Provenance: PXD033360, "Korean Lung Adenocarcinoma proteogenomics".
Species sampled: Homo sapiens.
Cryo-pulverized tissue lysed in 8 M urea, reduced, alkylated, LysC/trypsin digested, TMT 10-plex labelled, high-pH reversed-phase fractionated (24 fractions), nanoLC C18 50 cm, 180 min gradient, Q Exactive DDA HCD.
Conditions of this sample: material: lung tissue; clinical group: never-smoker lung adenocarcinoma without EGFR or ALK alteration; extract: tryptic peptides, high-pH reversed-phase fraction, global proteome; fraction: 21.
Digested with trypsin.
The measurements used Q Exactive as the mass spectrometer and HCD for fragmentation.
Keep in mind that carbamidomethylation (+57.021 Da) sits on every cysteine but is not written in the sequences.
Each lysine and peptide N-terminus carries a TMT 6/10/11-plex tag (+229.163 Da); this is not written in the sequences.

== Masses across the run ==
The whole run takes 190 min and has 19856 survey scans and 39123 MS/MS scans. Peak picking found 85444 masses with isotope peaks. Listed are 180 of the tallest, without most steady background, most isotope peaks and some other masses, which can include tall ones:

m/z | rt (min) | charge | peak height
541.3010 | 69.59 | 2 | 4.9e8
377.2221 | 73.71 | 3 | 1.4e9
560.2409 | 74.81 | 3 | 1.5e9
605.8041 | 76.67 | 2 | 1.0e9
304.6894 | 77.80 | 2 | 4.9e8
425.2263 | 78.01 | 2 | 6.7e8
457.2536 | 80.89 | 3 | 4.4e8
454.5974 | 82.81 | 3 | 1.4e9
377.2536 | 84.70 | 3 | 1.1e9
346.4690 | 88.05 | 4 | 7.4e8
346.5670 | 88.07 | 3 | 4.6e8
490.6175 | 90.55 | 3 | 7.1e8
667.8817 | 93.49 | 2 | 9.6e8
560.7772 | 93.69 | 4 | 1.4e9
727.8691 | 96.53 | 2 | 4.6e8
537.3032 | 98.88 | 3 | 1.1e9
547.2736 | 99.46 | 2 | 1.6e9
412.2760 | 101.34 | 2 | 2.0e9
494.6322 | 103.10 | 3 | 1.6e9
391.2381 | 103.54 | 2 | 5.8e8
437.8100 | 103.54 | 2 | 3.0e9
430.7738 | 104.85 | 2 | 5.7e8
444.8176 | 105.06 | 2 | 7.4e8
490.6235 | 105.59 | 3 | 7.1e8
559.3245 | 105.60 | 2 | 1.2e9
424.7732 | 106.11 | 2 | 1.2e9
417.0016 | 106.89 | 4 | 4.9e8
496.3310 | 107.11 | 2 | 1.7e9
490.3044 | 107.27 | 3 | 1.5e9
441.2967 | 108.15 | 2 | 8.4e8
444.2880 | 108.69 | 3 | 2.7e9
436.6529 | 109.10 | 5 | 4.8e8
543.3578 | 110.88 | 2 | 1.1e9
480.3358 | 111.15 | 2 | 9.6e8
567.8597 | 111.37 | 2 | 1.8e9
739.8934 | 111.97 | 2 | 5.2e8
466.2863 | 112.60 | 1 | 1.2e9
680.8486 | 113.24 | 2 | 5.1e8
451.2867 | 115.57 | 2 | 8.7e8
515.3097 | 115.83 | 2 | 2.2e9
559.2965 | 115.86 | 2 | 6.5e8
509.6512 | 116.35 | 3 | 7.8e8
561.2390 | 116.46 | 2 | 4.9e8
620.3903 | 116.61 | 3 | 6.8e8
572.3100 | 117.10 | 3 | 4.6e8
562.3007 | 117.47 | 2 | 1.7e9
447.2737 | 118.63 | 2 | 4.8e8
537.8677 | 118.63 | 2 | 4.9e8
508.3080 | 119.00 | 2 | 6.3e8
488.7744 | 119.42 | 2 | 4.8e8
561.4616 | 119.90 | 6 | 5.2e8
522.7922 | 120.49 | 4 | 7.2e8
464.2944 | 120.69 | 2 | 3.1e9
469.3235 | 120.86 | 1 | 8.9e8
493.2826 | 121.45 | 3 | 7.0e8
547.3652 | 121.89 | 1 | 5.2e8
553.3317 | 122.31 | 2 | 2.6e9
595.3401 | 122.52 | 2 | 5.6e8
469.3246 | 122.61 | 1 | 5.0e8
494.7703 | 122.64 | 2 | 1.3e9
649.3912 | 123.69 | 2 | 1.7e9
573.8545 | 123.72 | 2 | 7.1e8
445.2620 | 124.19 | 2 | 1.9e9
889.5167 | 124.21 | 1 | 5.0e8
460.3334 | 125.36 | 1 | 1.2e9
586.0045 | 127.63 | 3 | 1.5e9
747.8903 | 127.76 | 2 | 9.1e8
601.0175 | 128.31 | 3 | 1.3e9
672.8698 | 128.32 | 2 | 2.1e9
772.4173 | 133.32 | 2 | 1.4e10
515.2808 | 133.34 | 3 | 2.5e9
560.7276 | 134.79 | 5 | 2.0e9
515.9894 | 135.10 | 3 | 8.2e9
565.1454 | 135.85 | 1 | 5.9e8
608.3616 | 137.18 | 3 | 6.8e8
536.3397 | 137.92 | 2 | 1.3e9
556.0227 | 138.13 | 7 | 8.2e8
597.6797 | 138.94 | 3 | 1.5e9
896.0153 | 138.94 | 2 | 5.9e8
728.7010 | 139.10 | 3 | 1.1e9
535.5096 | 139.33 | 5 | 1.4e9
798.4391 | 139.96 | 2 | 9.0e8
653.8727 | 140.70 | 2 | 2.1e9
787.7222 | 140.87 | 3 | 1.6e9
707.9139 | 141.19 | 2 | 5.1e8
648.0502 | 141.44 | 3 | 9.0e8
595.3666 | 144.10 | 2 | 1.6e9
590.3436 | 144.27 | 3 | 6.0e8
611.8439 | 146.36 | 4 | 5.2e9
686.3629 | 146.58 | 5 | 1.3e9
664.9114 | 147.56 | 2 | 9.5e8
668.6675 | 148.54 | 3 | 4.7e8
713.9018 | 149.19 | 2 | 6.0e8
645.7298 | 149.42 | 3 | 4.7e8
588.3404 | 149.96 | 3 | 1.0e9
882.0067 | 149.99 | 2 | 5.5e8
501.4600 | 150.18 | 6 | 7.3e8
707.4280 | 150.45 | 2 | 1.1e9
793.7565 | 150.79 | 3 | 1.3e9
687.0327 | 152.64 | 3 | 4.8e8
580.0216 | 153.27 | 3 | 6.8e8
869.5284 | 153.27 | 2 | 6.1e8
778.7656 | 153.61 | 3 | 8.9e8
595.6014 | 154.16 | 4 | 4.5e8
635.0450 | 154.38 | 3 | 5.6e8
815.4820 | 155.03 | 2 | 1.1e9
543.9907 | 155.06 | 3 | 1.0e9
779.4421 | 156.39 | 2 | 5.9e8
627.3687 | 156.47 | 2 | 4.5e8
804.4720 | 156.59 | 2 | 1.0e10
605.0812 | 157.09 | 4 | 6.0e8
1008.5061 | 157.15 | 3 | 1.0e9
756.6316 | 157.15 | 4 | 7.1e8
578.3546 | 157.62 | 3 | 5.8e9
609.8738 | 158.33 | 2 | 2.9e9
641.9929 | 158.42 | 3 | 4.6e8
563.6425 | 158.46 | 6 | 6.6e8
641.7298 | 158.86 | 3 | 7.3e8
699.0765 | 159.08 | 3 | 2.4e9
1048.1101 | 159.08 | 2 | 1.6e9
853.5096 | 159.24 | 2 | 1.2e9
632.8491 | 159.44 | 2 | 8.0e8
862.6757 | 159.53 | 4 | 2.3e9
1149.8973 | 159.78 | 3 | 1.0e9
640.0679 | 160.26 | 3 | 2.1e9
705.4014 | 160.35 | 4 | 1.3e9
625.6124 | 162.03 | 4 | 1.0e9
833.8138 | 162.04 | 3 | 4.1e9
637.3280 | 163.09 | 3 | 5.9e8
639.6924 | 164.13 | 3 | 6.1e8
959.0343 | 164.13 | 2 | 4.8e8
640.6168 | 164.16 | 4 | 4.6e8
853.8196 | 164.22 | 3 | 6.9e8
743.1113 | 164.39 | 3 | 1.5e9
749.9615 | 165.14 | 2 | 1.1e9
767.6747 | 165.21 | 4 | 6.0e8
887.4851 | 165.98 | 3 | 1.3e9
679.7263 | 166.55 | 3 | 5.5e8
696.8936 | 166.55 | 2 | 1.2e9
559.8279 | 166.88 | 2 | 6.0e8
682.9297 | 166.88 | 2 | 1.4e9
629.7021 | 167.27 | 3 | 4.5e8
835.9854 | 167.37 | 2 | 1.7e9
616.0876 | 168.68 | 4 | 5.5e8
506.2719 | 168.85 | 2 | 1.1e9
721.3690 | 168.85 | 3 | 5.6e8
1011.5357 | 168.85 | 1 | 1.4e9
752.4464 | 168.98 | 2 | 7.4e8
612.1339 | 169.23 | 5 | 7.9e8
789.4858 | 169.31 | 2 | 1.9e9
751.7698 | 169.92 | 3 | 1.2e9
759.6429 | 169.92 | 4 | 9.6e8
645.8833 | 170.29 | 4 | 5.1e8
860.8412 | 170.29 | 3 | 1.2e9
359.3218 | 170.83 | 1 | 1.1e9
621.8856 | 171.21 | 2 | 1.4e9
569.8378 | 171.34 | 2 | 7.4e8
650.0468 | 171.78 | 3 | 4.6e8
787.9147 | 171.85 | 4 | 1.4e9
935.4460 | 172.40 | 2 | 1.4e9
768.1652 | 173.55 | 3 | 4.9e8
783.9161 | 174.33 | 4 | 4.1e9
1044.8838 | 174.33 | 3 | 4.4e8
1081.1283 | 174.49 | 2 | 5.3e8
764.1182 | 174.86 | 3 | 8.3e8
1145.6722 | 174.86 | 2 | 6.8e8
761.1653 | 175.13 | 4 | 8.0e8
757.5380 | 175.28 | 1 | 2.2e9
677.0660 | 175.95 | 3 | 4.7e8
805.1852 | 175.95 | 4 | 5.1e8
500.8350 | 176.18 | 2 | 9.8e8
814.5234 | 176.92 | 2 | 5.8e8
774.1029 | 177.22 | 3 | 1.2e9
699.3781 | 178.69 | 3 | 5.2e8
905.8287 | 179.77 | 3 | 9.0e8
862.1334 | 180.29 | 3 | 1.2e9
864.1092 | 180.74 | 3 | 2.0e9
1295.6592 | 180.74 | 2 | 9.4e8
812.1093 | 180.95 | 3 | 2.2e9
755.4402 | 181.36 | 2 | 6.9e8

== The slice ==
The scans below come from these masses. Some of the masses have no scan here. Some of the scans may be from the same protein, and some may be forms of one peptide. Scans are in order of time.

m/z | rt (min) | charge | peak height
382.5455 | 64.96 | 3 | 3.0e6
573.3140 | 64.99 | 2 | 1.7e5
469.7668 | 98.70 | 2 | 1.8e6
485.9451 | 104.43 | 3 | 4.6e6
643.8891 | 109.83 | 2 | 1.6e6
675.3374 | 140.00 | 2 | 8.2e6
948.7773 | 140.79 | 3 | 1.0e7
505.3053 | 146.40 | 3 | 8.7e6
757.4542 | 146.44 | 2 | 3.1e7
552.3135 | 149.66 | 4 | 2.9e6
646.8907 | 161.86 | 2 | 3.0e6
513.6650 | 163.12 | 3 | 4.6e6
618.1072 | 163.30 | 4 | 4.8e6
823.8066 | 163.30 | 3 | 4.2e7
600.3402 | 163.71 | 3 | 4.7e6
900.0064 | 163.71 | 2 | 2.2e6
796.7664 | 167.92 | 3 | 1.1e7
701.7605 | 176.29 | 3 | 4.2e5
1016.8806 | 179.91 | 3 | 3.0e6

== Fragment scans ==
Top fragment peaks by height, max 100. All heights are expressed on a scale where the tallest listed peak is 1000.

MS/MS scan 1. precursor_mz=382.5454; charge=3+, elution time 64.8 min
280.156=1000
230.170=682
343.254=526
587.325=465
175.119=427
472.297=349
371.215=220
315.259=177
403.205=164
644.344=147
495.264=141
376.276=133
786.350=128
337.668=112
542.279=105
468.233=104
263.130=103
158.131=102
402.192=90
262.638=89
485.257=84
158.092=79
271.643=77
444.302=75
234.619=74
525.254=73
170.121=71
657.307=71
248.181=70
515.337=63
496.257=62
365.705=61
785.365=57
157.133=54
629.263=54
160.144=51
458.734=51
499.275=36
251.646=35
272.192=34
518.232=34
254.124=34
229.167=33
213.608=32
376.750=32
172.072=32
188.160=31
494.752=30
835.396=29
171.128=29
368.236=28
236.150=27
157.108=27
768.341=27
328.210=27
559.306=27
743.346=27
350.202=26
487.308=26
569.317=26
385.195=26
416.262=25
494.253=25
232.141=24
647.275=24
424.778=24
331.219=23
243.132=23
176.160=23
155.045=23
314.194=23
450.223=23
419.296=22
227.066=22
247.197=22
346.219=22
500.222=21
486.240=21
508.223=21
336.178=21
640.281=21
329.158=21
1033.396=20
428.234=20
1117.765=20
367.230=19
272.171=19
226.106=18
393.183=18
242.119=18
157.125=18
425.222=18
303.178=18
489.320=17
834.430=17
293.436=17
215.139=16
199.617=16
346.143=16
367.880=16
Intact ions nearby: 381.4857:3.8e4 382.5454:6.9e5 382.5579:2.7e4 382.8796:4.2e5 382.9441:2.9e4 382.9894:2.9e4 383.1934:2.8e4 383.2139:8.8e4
Suggested sequence: IEDGNGRR 99%
What each peak is:
  157.108 y1-H2O
  158.092 y1-NH3
  172.072 int GN
  175.119 y1
  230.170 tag ion
  243.132 y4-NH3++
  251.646 y4++
  271.643 y5-NH3++
  280.156 y5++
  314.194 y2-NH3
  315.259 a1
  329.158 y6-NH3++
  331.219 y2
  337.668 y6++
  343.254 b1
  371.215 y3-NH3
  385.195 int GNGR
  393.183 y7-H2O++
  402.192 y7++
  444.302 a2
  472.297 b2
  485.257 y4-NH3
  542.279 y5-NH3
  559.306 y5
  569.317 b3-H2O
  587.325 b3
  644.344 b4
  657.307 y6-NH3
  785.365 y7-H2O
  786.350 y7-NH3

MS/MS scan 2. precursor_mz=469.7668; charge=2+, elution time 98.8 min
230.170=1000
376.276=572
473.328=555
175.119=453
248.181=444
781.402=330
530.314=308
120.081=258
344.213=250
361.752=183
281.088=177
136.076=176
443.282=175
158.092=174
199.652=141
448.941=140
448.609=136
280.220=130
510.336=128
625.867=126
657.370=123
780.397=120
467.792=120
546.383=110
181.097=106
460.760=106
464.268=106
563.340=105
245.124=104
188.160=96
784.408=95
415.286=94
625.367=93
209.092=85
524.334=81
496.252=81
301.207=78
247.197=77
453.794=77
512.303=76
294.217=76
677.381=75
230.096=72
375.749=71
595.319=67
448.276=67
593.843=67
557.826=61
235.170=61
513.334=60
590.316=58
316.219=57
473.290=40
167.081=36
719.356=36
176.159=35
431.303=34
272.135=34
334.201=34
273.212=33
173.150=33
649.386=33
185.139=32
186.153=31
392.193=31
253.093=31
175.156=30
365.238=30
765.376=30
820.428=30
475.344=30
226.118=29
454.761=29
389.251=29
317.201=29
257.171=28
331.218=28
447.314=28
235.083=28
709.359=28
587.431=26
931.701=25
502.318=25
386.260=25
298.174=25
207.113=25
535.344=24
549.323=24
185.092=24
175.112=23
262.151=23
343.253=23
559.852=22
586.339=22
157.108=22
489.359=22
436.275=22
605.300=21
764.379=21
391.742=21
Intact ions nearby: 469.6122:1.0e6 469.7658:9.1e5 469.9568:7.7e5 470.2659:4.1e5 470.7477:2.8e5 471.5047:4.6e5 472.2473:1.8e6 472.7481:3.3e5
Suggested sequence: no reliable match

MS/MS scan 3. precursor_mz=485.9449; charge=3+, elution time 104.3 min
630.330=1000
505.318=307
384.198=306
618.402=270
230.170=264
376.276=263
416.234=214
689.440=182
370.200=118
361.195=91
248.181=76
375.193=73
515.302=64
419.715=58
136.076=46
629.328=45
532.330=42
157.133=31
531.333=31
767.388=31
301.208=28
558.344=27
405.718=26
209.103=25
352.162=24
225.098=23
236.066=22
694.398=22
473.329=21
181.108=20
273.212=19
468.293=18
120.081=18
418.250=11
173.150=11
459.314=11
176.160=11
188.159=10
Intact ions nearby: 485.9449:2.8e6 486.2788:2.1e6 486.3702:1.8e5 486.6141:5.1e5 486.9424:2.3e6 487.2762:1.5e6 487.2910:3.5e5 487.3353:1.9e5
Suggested sequence: ADVDHAIEK 99%
What each peak is:
  181.108 int HA-CO
  209.103 int HA
  230.170 tag ion
  273.212 a1
  301.208 b1
  352.162 int VDH
  375.193 b5-H2O++
  376.276 y1
  384.198 b5++
  416.234 b2
  419.715 b6++
  505.318 y2
  515.302 b3
  618.402 y3
  630.330 b4
  689.440 y4
  767.388 b5

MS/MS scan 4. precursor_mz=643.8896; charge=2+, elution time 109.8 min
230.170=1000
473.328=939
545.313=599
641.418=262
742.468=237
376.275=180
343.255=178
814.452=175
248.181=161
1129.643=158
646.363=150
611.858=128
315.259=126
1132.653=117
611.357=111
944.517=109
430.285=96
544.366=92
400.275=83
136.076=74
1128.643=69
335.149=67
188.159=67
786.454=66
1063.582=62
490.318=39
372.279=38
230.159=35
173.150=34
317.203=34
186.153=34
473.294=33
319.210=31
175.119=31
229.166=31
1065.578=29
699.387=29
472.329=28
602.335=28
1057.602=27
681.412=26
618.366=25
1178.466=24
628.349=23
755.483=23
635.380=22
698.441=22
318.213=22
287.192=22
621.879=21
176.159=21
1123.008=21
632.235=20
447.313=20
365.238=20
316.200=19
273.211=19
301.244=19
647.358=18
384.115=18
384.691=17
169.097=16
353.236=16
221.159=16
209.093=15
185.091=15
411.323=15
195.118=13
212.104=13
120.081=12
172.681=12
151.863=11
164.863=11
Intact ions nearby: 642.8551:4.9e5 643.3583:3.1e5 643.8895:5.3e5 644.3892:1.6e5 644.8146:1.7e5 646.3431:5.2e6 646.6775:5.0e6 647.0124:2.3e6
Suggested sequence: LSDTPAPK 99%
What each peak is:
  169.097 int PA
  230.170 tag ion
  315.259 a1
  343.255 b1
  376.275 y1
  430.285 b2
  473.328 y2
  544.366 y3
  545.313 b3
  618.366 a4
  628.349 b4-H2O
  635.380 precursor-NH3++
  641.418 y4
  646.363 b4
  742.468 y5
  786.454 a6
  814.452 b6
  944.517 y7

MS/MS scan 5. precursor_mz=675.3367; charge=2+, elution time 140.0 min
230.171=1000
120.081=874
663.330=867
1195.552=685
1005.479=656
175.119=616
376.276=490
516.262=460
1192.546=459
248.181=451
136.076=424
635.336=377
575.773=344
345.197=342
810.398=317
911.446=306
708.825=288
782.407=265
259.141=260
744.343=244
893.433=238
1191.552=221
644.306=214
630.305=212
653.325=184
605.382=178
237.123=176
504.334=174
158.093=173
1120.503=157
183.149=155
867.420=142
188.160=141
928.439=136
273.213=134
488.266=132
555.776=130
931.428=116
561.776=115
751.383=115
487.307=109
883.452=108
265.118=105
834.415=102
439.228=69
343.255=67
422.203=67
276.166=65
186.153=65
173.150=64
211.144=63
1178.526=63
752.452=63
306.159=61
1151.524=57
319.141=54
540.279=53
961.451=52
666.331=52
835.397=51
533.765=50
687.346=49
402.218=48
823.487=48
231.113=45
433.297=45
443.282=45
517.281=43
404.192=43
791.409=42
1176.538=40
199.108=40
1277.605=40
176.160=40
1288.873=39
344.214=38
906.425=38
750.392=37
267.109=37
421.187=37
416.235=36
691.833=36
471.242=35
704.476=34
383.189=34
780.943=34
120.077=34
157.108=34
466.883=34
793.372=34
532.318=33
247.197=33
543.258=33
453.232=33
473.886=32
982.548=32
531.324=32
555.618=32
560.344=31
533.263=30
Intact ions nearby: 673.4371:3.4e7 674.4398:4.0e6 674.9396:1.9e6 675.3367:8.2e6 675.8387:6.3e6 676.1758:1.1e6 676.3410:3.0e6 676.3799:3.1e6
Suggested sequence: DGNFFTYTR 99%
What each peak is:
  120.081 immonium F
  136.076 immonium Y
  157.108 y1-H2O
  158.093 y1-NH3
  175.119 y1
  230.171 tag ion
  259.141 y2-NH3
  276.166 y2
  319.141 int GNF
  345.197 b1
  402.218 b2
  422.203 y3-NH3
  439.228 y3
  488.266 a3
  516.262 b3
  540.279 y4
  635.336 a4
  663.330 b4
  666.331 precursor-H2O++
  687.346 y5
  782.407 a5
  793.372 b5-NH3
  810.398 b5
  834.415 y6
  883.452 a6
  893.433 b6-H2O
  911.446 b6
  931.428 y7-NH3
  1005.479 y8

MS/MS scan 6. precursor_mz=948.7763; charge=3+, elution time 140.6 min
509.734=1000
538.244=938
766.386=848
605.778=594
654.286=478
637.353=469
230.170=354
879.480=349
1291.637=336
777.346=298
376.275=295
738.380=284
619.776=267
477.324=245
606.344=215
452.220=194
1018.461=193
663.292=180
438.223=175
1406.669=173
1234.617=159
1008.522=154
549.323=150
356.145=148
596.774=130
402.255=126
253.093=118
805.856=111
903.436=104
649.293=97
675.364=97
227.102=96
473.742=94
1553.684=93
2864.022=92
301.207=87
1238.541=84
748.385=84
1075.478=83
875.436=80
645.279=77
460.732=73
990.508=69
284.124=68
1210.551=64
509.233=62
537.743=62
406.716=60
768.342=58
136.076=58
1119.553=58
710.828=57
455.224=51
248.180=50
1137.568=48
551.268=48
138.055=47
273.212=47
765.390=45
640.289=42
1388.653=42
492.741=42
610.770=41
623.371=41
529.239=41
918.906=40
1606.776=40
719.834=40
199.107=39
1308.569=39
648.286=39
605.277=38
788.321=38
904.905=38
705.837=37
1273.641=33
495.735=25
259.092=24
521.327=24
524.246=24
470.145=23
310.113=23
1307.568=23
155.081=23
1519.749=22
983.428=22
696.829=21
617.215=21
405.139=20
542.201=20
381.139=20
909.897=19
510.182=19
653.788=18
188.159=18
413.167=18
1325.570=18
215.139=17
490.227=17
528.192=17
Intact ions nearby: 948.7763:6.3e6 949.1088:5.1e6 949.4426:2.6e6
Suggested sequence: ATFGCHDGYSLDGPEEIECTK 99%
What each peak is:
  136.076 immonium Y
  155.081 int GP
  199.107 int PE-CO
  227.102 int PE
  230.170 tag ion
  253.093 int HD
  259.092 int EE
  273.212 a1
  284.124 int GPE
  301.207 b1
  310.113 int HDG
  356.145 int PEE
  376.275 y1
  402.255 b2
  413.167 int GPEE
  452.220 b6++
  470.145 int GCHD
  477.324 y2
  509.734 b7++
  521.327 a3
  529.239 b8-H2O++
  538.244 b8++
  549.323 b3
  606.344 b4
  610.770 b9-H2O++
  619.776 b9++
  637.353 y3
  654.286 b10-H2O++
  663.292 b10++
  710.828 b11-H2O++
  719.834 b11++
  748.385 y4-H2O
  768.342 b12-H2O++
  777.346 b12++
  805.856 b13++
  875.436 a6
  879.480 y5
  903.436 b6
  909.897 b15-H2O++
  918.906 b15++
  983.428 b16++
  990.508 y6-H2O
  1008.522 y6
  1018.461 b7
  1075.478 b8
  1119.553 y7-H2O
  1137.568 y7
  1210.551 a9
  1234.617 y8
  1238.541 b9
  1291.637 y9
  1307.568 b10-H2O
  1325.570 b10
  1388.653 y10-H2O
  1406.669 y10
  1519.749 y11
  1553.684 b12
  1606.776 y12

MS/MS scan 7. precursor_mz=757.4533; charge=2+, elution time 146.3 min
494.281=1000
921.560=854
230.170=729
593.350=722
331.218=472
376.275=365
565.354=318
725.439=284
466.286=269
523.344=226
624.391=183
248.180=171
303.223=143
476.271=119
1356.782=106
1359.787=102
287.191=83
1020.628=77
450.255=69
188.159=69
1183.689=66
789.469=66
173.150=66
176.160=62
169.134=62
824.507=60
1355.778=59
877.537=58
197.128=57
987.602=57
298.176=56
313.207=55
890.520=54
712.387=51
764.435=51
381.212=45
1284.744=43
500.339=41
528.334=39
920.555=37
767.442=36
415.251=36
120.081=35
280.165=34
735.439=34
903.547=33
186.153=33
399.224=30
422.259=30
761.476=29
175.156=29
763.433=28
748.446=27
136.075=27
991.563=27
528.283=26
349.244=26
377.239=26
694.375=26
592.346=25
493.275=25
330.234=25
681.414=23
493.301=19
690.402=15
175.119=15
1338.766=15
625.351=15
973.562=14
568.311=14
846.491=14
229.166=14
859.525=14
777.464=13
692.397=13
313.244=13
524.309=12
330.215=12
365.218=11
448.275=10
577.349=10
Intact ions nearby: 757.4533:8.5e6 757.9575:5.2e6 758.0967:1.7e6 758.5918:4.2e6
Suggested sequence: TYVPVTTFK 99%
What each peak is:
  120.081 immonium F
  136.075 immonium Y
  169.134 int VP-CO
  197.128 int VP
  230.170 tag ion
  280.165 int PVT-H2O
  298.176 int PVT
  303.223 a1
  331.218 b1
  376.275 y1
  399.224 int PVTT
  466.286 a2
  476.271 b2-H2O
  494.281 b2
  523.344 y2
  565.354 a3
  592.346 y8++
  593.350 b3
  624.391 y3
  690.402 b4
  725.439 y4
  748.446 precursor-H2O++
  761.476 a5
  789.469 b5
  824.507 y5
  890.520 b6
  903.547 y6-H2O
  921.560 y6
  973.562 b7-H2O
  991.563 b7
  1020.628 y7
  1183.689 y8

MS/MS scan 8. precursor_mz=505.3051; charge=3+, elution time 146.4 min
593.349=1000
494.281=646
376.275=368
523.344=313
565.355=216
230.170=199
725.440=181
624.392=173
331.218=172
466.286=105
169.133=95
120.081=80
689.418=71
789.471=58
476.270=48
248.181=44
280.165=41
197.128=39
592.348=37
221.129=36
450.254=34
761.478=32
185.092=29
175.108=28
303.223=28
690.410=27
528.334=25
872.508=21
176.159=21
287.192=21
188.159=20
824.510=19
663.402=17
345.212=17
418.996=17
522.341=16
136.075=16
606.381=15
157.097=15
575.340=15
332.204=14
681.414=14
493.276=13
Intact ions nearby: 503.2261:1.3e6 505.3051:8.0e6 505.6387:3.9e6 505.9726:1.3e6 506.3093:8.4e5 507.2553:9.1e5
The same neutral mass as scan 7, in a different charge state and at about the same time. Shared peaks include scan 7's b3, b5, y1, y2, y3, y4, y5 and y8++.
Suggested sequence: TYVPVTTFK 99%
What each peak is:
  120.081 immonium F
  136.075 immonium Y
  169.133 int VP-CO
  197.128 int VP
  230.170 tag ion
  303.223 a1
  331.218 b1
  376.275 y1
  466.286 a2
  476.270 b2-H2O
  494.281 b2
  523.344 y2
  565.355 a3
  575.340 b3-H2O
  592.348 y8++
  593.349 b3
  606.381 y3-H2O
  624.392 y3
  725.440 y4
  761.478 a5
  789.471 b5
  824.510 y5
  872.508 b6-H2O

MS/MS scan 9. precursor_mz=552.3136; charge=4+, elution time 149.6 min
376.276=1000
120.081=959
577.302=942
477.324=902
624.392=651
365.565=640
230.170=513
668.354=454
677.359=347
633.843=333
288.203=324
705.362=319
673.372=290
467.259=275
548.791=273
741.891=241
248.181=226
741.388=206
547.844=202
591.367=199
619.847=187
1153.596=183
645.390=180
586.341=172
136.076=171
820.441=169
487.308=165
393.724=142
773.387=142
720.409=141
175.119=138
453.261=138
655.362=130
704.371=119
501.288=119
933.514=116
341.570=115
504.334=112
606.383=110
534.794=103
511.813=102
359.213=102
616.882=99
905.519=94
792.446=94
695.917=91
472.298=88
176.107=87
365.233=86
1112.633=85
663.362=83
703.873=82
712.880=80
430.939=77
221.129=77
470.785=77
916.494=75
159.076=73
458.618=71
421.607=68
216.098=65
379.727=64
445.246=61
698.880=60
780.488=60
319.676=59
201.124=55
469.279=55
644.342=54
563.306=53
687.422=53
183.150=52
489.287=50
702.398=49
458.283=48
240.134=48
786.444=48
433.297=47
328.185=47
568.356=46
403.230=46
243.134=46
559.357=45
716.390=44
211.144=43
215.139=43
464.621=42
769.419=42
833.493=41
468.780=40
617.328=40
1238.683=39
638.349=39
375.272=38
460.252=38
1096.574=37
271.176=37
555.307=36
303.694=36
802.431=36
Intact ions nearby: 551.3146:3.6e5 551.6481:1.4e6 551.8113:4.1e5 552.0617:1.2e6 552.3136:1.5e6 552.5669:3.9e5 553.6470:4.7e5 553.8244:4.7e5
Suggested sequence: RANNTFYGLSAGVFTK with an M+2 precursor 99%
What each peak is:
  120.081 immonium F
  136.076 immonium Y
  159.076 int SA
  201.124 int LS
  216.098 int NT
  230.170 tag ion
  303.694 y3-H2O++
  376.276 y1
  393.724 b5++
  467.259 b6++
  477.324 y2
  548.791 b7++
  577.302 b8++
  606.383 y3-H2O
  624.392 y3
  633.843 b9++
  668.354 b10-H2O++
  677.359 b10++
  703.873 b11-H2O++
  704.371 b11-NH3++
  712.880 b11++
  741.388 b12++
  741.891 b12++ iso1
  769.419 b5-NH3
  780.488 y5
  786.444 b5
  905.519 a6
  933.514 b6
  1096.574 b7
  1153.596 b8

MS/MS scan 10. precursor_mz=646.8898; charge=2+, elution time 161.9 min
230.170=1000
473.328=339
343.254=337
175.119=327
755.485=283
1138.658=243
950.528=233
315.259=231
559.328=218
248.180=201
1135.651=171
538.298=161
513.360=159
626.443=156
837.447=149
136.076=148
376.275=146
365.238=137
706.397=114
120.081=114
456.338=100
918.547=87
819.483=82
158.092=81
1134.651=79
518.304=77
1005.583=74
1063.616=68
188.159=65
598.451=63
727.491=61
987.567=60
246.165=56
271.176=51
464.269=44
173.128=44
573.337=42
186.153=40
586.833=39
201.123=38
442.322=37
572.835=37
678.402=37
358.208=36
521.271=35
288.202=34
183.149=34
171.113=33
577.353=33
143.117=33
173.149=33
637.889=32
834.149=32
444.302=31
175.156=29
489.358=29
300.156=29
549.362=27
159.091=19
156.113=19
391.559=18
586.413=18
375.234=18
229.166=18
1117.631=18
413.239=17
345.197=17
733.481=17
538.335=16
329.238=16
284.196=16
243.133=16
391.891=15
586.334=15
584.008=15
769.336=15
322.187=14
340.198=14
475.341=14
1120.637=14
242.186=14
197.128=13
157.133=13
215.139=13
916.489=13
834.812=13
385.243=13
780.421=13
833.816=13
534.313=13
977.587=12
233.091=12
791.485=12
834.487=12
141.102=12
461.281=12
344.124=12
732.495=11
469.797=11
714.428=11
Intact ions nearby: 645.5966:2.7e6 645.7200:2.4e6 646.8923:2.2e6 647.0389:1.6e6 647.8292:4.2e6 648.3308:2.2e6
Suggested sequence: ILGLEYSLR 99%
What each peak is:
  136.076 immonium Y
  158.092 y1-NH3
  175.119 y1
  230.170 tag ion
  271.176 y2-NH3
  284.196 int LGL
  288.202 y2
  300.156 int GLE
  315.259 a1
  343.254 b1
  358.208 y3-NH3
  375.234 y3
  413.239 int LGLE
  456.338 b2
  513.360 b3
  521.271 y4-NH3
  538.298 y4
  598.451 a4
  626.443 b4
  637.889 precursor-H2O++
  727.491 a5
  755.485 b5
  780.421 y6
  837.447 y7
  918.547 b6
  950.528 y8
  977.587 a7
  987.567 b7-H2O
  1005.583 b7

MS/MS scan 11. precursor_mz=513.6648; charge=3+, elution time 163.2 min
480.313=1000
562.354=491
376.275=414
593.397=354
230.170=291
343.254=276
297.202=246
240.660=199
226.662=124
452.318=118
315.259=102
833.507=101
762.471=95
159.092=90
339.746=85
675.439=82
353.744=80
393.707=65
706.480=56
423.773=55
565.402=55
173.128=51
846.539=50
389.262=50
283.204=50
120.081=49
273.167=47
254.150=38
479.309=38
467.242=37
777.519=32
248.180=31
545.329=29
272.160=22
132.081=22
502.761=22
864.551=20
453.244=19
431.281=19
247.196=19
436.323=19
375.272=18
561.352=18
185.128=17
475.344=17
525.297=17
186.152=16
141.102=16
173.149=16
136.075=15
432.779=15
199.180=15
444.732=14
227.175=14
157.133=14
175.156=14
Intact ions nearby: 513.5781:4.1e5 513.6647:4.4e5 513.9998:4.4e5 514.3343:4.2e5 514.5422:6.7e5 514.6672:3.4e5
Suggested sequence: LHLLASLWK 99%
What each peak is:
  157.133 int LA-CO
  159.092 immonium W
  185.128 int LA
  199.180 int LL-CO
  227.175 int LL
  230.170 tag ion
  240.660 b2++
  254.150 int LAS-H2O
  272.160 int LAS
  273.167 y2-NH3++
  297.202 b3++
  315.259 a1
  343.254 b1
  353.744 b4++
  376.275 y1
  389.262 b5++
  423.773 b6-H2O++
  432.779 b6++
  452.318 a2
  480.313 b2
  545.329 y2-NH3
  562.354 y2
  565.402 a3
  593.397 b3
  675.439 y3
  706.480 b4
  762.471 y4
  777.519 b5
  833.507 y5
  846.539 b6-H2O
  864.551 b6

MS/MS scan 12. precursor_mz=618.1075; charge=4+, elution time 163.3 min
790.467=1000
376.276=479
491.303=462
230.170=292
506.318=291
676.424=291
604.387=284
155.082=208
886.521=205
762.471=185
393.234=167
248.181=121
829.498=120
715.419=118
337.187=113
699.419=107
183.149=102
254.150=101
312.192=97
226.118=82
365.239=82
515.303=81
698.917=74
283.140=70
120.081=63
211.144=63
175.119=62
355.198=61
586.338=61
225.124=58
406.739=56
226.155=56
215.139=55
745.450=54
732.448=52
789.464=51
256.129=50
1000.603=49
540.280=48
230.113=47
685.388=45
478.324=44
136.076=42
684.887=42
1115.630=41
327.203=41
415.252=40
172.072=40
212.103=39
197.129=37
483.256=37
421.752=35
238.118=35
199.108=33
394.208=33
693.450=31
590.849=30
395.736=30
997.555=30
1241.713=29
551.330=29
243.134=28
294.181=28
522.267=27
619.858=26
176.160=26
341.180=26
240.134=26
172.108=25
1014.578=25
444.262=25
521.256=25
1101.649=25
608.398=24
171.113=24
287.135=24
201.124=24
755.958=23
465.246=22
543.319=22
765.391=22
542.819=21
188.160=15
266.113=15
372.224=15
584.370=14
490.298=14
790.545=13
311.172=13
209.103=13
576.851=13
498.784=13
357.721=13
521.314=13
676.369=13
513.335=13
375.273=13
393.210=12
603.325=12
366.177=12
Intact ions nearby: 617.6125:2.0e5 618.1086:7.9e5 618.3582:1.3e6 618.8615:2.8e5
Suggested sequence: YILGNPLTPGVTQGPQIDK 99%
What each peak is:
  136.076 immonium Y
  155.082 int PG
  171.113 int LG
  172.072 int GN
  183.149 int PL-CO
  197.129 int LT-H2O
  199.108 int TP
  201.124 int VT
  211.144 int PL
  212.103 int NP
  215.139 int LT
  226.118 int PQ
  230.113 int TQ
  230.170 tag ion
  238.118 int TPG-H2O
  254.150 int PGV
  256.129 int TPG
  283.140 int QGP
  287.135 int TQG
  294.181 y3-NH3++
  312.192 int PLT
  355.198 int TPGV
  357.721 y4-H2O++
  365.239 a1
  376.276 y1
  393.234 b1
  406.739 y5-NH3++
  415.252 y5++
  478.324 a2
  483.256 int PGVTQ
  491.303 y2
  498.784 y7-H2O++
  506.318 b2
  540.280 int PGVTQG
  604.387 y3
  676.369 y11-NH3++
  676.424 b4
  684.887 y11++
  685.388 y11++ iso1
  715.419 y4-NH3
  732.448 y4
  762.471 a5
  790.467 b5
  829.498 y5
  886.521 y6
  997.555 y7-NH3
  1000.603 b7
  1014.578 y7
  1101.649 b8
  1115.630 y8

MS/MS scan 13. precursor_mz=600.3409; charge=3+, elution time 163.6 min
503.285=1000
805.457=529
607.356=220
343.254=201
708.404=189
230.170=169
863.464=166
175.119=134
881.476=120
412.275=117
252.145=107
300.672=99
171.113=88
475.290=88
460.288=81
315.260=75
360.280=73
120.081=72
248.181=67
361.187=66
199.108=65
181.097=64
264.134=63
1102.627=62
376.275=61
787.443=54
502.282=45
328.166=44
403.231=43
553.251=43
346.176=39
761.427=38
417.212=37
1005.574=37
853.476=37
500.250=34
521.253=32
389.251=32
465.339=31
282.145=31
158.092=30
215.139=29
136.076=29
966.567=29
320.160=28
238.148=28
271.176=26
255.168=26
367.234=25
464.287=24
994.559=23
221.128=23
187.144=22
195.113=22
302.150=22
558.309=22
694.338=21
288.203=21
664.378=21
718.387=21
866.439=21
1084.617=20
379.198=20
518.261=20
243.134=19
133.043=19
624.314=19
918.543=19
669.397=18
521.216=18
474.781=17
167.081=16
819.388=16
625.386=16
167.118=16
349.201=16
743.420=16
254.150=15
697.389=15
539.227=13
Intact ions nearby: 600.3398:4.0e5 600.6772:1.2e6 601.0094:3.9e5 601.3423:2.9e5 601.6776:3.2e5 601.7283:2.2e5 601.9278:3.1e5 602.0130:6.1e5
Suggested sequence: ICPPPSIPTFATLR 99%
What each peak is:
  120.081 immonium F
  133.043 immonium C(cam)
  158.092 y1-NH3
  167.118 int PP-CO
  171.113 int PT-CO
  175.119 y1
  181.097 int PT-H2O
  187.144 int TL-CO
  195.113 int PP
  199.108 int PT
  215.139 int TL
  230.170 tag ion
  264.134 int PPS-H2O
  271.176 y2-NH3
  282.145 int PPS
  288.203 y2
  302.150 int TFA-H2O
  315.260 a1
  320.160 int TFA
  328.166 int PTF-H2O
  343.254 b1
  346.176 int PTF
  379.198 int PPPS
  389.251 y3
  403.231 y7++
  417.212 int PTFA
  460.288 y4
  475.290 a2
  503.285 b2
  518.261 int PTFAT
  607.356 y5
  669.397 a4
  697.389 b4
  708.404 y6
  787.443 y7-H2O
  805.457 y7
  853.476 a6
  863.464 b6-H2O
  881.476 b6
  918.543 y8
  966.567 a7
  994.559 b7
  1005.574 y9
  1084.617 y10-H2O
  1102.627 y10

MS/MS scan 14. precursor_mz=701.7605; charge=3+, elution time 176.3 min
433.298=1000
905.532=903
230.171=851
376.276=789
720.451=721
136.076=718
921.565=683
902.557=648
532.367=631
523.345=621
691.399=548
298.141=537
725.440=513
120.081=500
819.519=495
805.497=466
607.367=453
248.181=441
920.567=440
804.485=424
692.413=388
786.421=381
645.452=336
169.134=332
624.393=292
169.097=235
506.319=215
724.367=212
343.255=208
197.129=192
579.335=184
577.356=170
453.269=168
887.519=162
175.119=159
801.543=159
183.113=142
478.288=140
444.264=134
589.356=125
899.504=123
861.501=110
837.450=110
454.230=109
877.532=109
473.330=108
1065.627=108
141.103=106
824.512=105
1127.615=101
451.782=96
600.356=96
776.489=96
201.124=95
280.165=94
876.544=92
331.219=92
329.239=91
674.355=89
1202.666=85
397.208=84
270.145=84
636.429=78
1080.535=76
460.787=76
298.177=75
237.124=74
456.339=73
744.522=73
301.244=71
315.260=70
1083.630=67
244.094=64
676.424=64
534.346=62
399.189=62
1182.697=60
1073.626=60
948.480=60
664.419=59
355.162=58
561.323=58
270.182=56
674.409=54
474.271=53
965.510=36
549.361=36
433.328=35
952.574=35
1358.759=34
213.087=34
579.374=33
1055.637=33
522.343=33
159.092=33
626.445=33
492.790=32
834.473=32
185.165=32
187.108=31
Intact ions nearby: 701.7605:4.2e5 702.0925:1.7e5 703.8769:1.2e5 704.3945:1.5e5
Against scan 8, the neutral mass is about 589.37 Da heavier. Recurring here: that scan's y1, y2, y3, y4 and y5. Shifted by that mass: scan 8's b1 to 920.567 (b6 here), b2 to 1083.630 (b7 here), b3 to 1182.697 (b8 here).
Suggested sequence: LYTLVTYVPVTTFK 90%
What each peak is:
  120.081 immonium F
  136.076 immonium Y
  230.171 tag ion
  280.165 int PVT-H2O
  298.177 int PVT
  315.260 a1
  343.255 b1
  376.276 y1
  506.319 b2
  523.345 y2
  579.374 a3
  589.356 b3-H2O
  607.367 b3
  624.393 y3
  692.413 y10++
  720.451 b4
  725.440 y4
  819.519 b5
  824.512 y5
  902.557 b6-H2O
  920.567 b6
  921.565 y6
  1055.637 a7
  1065.627 b7-H2O
  1083.630 b7
  1182.697 b8
Probably co-isolated: VYSLLFADQLSYEVAR/3 at m/z 701.71, with y1 175.119, y4 474.271, b3 579.335, y6 724.367, y7 837.450, b6 952.574, y8 965.510, y9 1080.535

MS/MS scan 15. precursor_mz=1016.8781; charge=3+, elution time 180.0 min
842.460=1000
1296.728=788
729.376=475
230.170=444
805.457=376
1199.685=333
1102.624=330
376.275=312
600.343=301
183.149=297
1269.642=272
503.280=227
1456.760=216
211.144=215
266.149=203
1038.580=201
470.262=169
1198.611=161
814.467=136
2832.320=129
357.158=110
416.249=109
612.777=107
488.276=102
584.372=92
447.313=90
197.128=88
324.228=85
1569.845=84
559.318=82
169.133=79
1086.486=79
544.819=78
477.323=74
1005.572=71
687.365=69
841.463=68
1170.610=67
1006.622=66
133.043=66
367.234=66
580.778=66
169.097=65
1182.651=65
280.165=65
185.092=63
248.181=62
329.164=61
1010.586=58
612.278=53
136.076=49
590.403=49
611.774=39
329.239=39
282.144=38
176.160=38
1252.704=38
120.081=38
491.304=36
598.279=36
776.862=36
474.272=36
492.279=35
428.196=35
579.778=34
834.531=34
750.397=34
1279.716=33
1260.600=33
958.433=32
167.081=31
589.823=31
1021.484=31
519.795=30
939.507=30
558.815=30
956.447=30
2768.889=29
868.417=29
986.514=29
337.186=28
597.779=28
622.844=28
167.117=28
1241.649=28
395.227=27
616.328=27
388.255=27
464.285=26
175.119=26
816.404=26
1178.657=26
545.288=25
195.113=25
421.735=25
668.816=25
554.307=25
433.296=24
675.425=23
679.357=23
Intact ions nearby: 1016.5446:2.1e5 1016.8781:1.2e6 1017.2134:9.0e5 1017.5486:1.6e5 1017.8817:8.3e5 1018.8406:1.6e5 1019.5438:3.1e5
Against scan 13, the neutral mass is about 1249.61 Da heavier. The peaks in common include that scan's y1, y7, y9 and y10.
Suggested sequence: WSPELPVCAPIICPPPSIPTFATLR 99%
What each peak is:
  120.081 immonium F
  133.043 immonium C(cam)
  167.081 int SP-H2O
  167.117 int PP-CO
  169.097 int AP
  169.133 int PV-CO
  175.119 y1
  183.149 int LP-CO
  185.092 int SP
  195.113 int PP
  197.128 int PV
  211.144 int LP
  230.170 tag ion
  282.144 int PPS
  324.228 int PII
  357.158 int PVC
  388.255 a1
  395.227 int PPSI
  416.249 b1
  428.196 int PVCA
  492.279 int PPPSI
  503.280 b2
  729.376 b4
  805.457 y7
  814.467 a5
  842.460 b5
  939.507 b6
  1005.572 y9
  1010.586 a7
  1038.580 b7
  1102.624 y10
  1170.610 a8
  1182.651 y11-NH3
  1198.611 b8
  1199.685 y11
  1241.649 a9
  1269.642 b9
  1296.728 y12
  1456.760 y13
  1569.845 y14

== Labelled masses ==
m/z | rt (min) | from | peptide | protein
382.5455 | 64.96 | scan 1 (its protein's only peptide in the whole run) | IEDGNGRR | NECAP2 (rests on one peptide)
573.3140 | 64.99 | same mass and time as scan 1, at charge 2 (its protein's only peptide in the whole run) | IEDGNGRR | NECAP2 (rests on one peptide)
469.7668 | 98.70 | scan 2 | no label | -
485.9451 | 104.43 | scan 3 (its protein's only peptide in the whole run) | ADVDHAIEK | MMP1 (rests on one peptide)
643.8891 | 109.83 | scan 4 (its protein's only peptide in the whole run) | LSDTPAPK | INO80E (rests on one peptide)
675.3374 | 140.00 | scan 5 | DGNFFTYTR | ALDH1A1
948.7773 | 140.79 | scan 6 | ATFGCHDGYSLDGPEEIECTK | APOH
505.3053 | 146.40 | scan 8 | TYVPVTTFK | RPL31
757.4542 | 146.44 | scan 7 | TYVPVTTFK | RPL31
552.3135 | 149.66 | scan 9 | RANNTFYGLSAGVFTK with an M+2 precursor | ALDH1A1
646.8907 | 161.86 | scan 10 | ILGLEYSLR | HELZ2
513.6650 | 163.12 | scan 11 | LHLLASLWK | HELZ2
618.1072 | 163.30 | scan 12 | YILGNPLTPGVTQGPQIDK | ALDH1A1
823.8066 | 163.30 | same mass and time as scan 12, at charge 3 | YILGNPLTPGVTQGPQIDK | ALDH1A1
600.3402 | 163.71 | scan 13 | ICPPPSIPTFATLR | APOH
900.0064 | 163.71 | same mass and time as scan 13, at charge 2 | ICPPPSIPTFATLR | APOH
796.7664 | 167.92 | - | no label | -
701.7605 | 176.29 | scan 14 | LYTLVTYVPVTTFK | RPL31
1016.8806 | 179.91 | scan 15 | WSPELPVCAPIICPPPSIPTFATLR | APOH

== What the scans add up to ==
- Scans 5, 9 and 12: 3 peptides of Aldehyde dehydrogenase 1A1 (ALDH1A1, P00352). These scans cover residues 148-156, 330-348 and 420-435 of its 501 residues.
- Scans 6, 13 and 15: 3 peptides of Beta-2-glycoprotein 1 (APOH, P02749). These scans cover residues 130-154 and 230-250 of its 345 residues.
- Scans 7, 8 and 14: 2 peptides of Large ribosomal subunit protein eL31 (RPL31, P62899). These scans cover residues 102-115 of its 125 residues.
- Scans 10 and 11: 2 peptides of 3'-5' exoribonuclease HELZ2 (HELZ2, Q9BYK8). These scans cover residues 1546-1554 and 1843-1851 of its 2896 residues.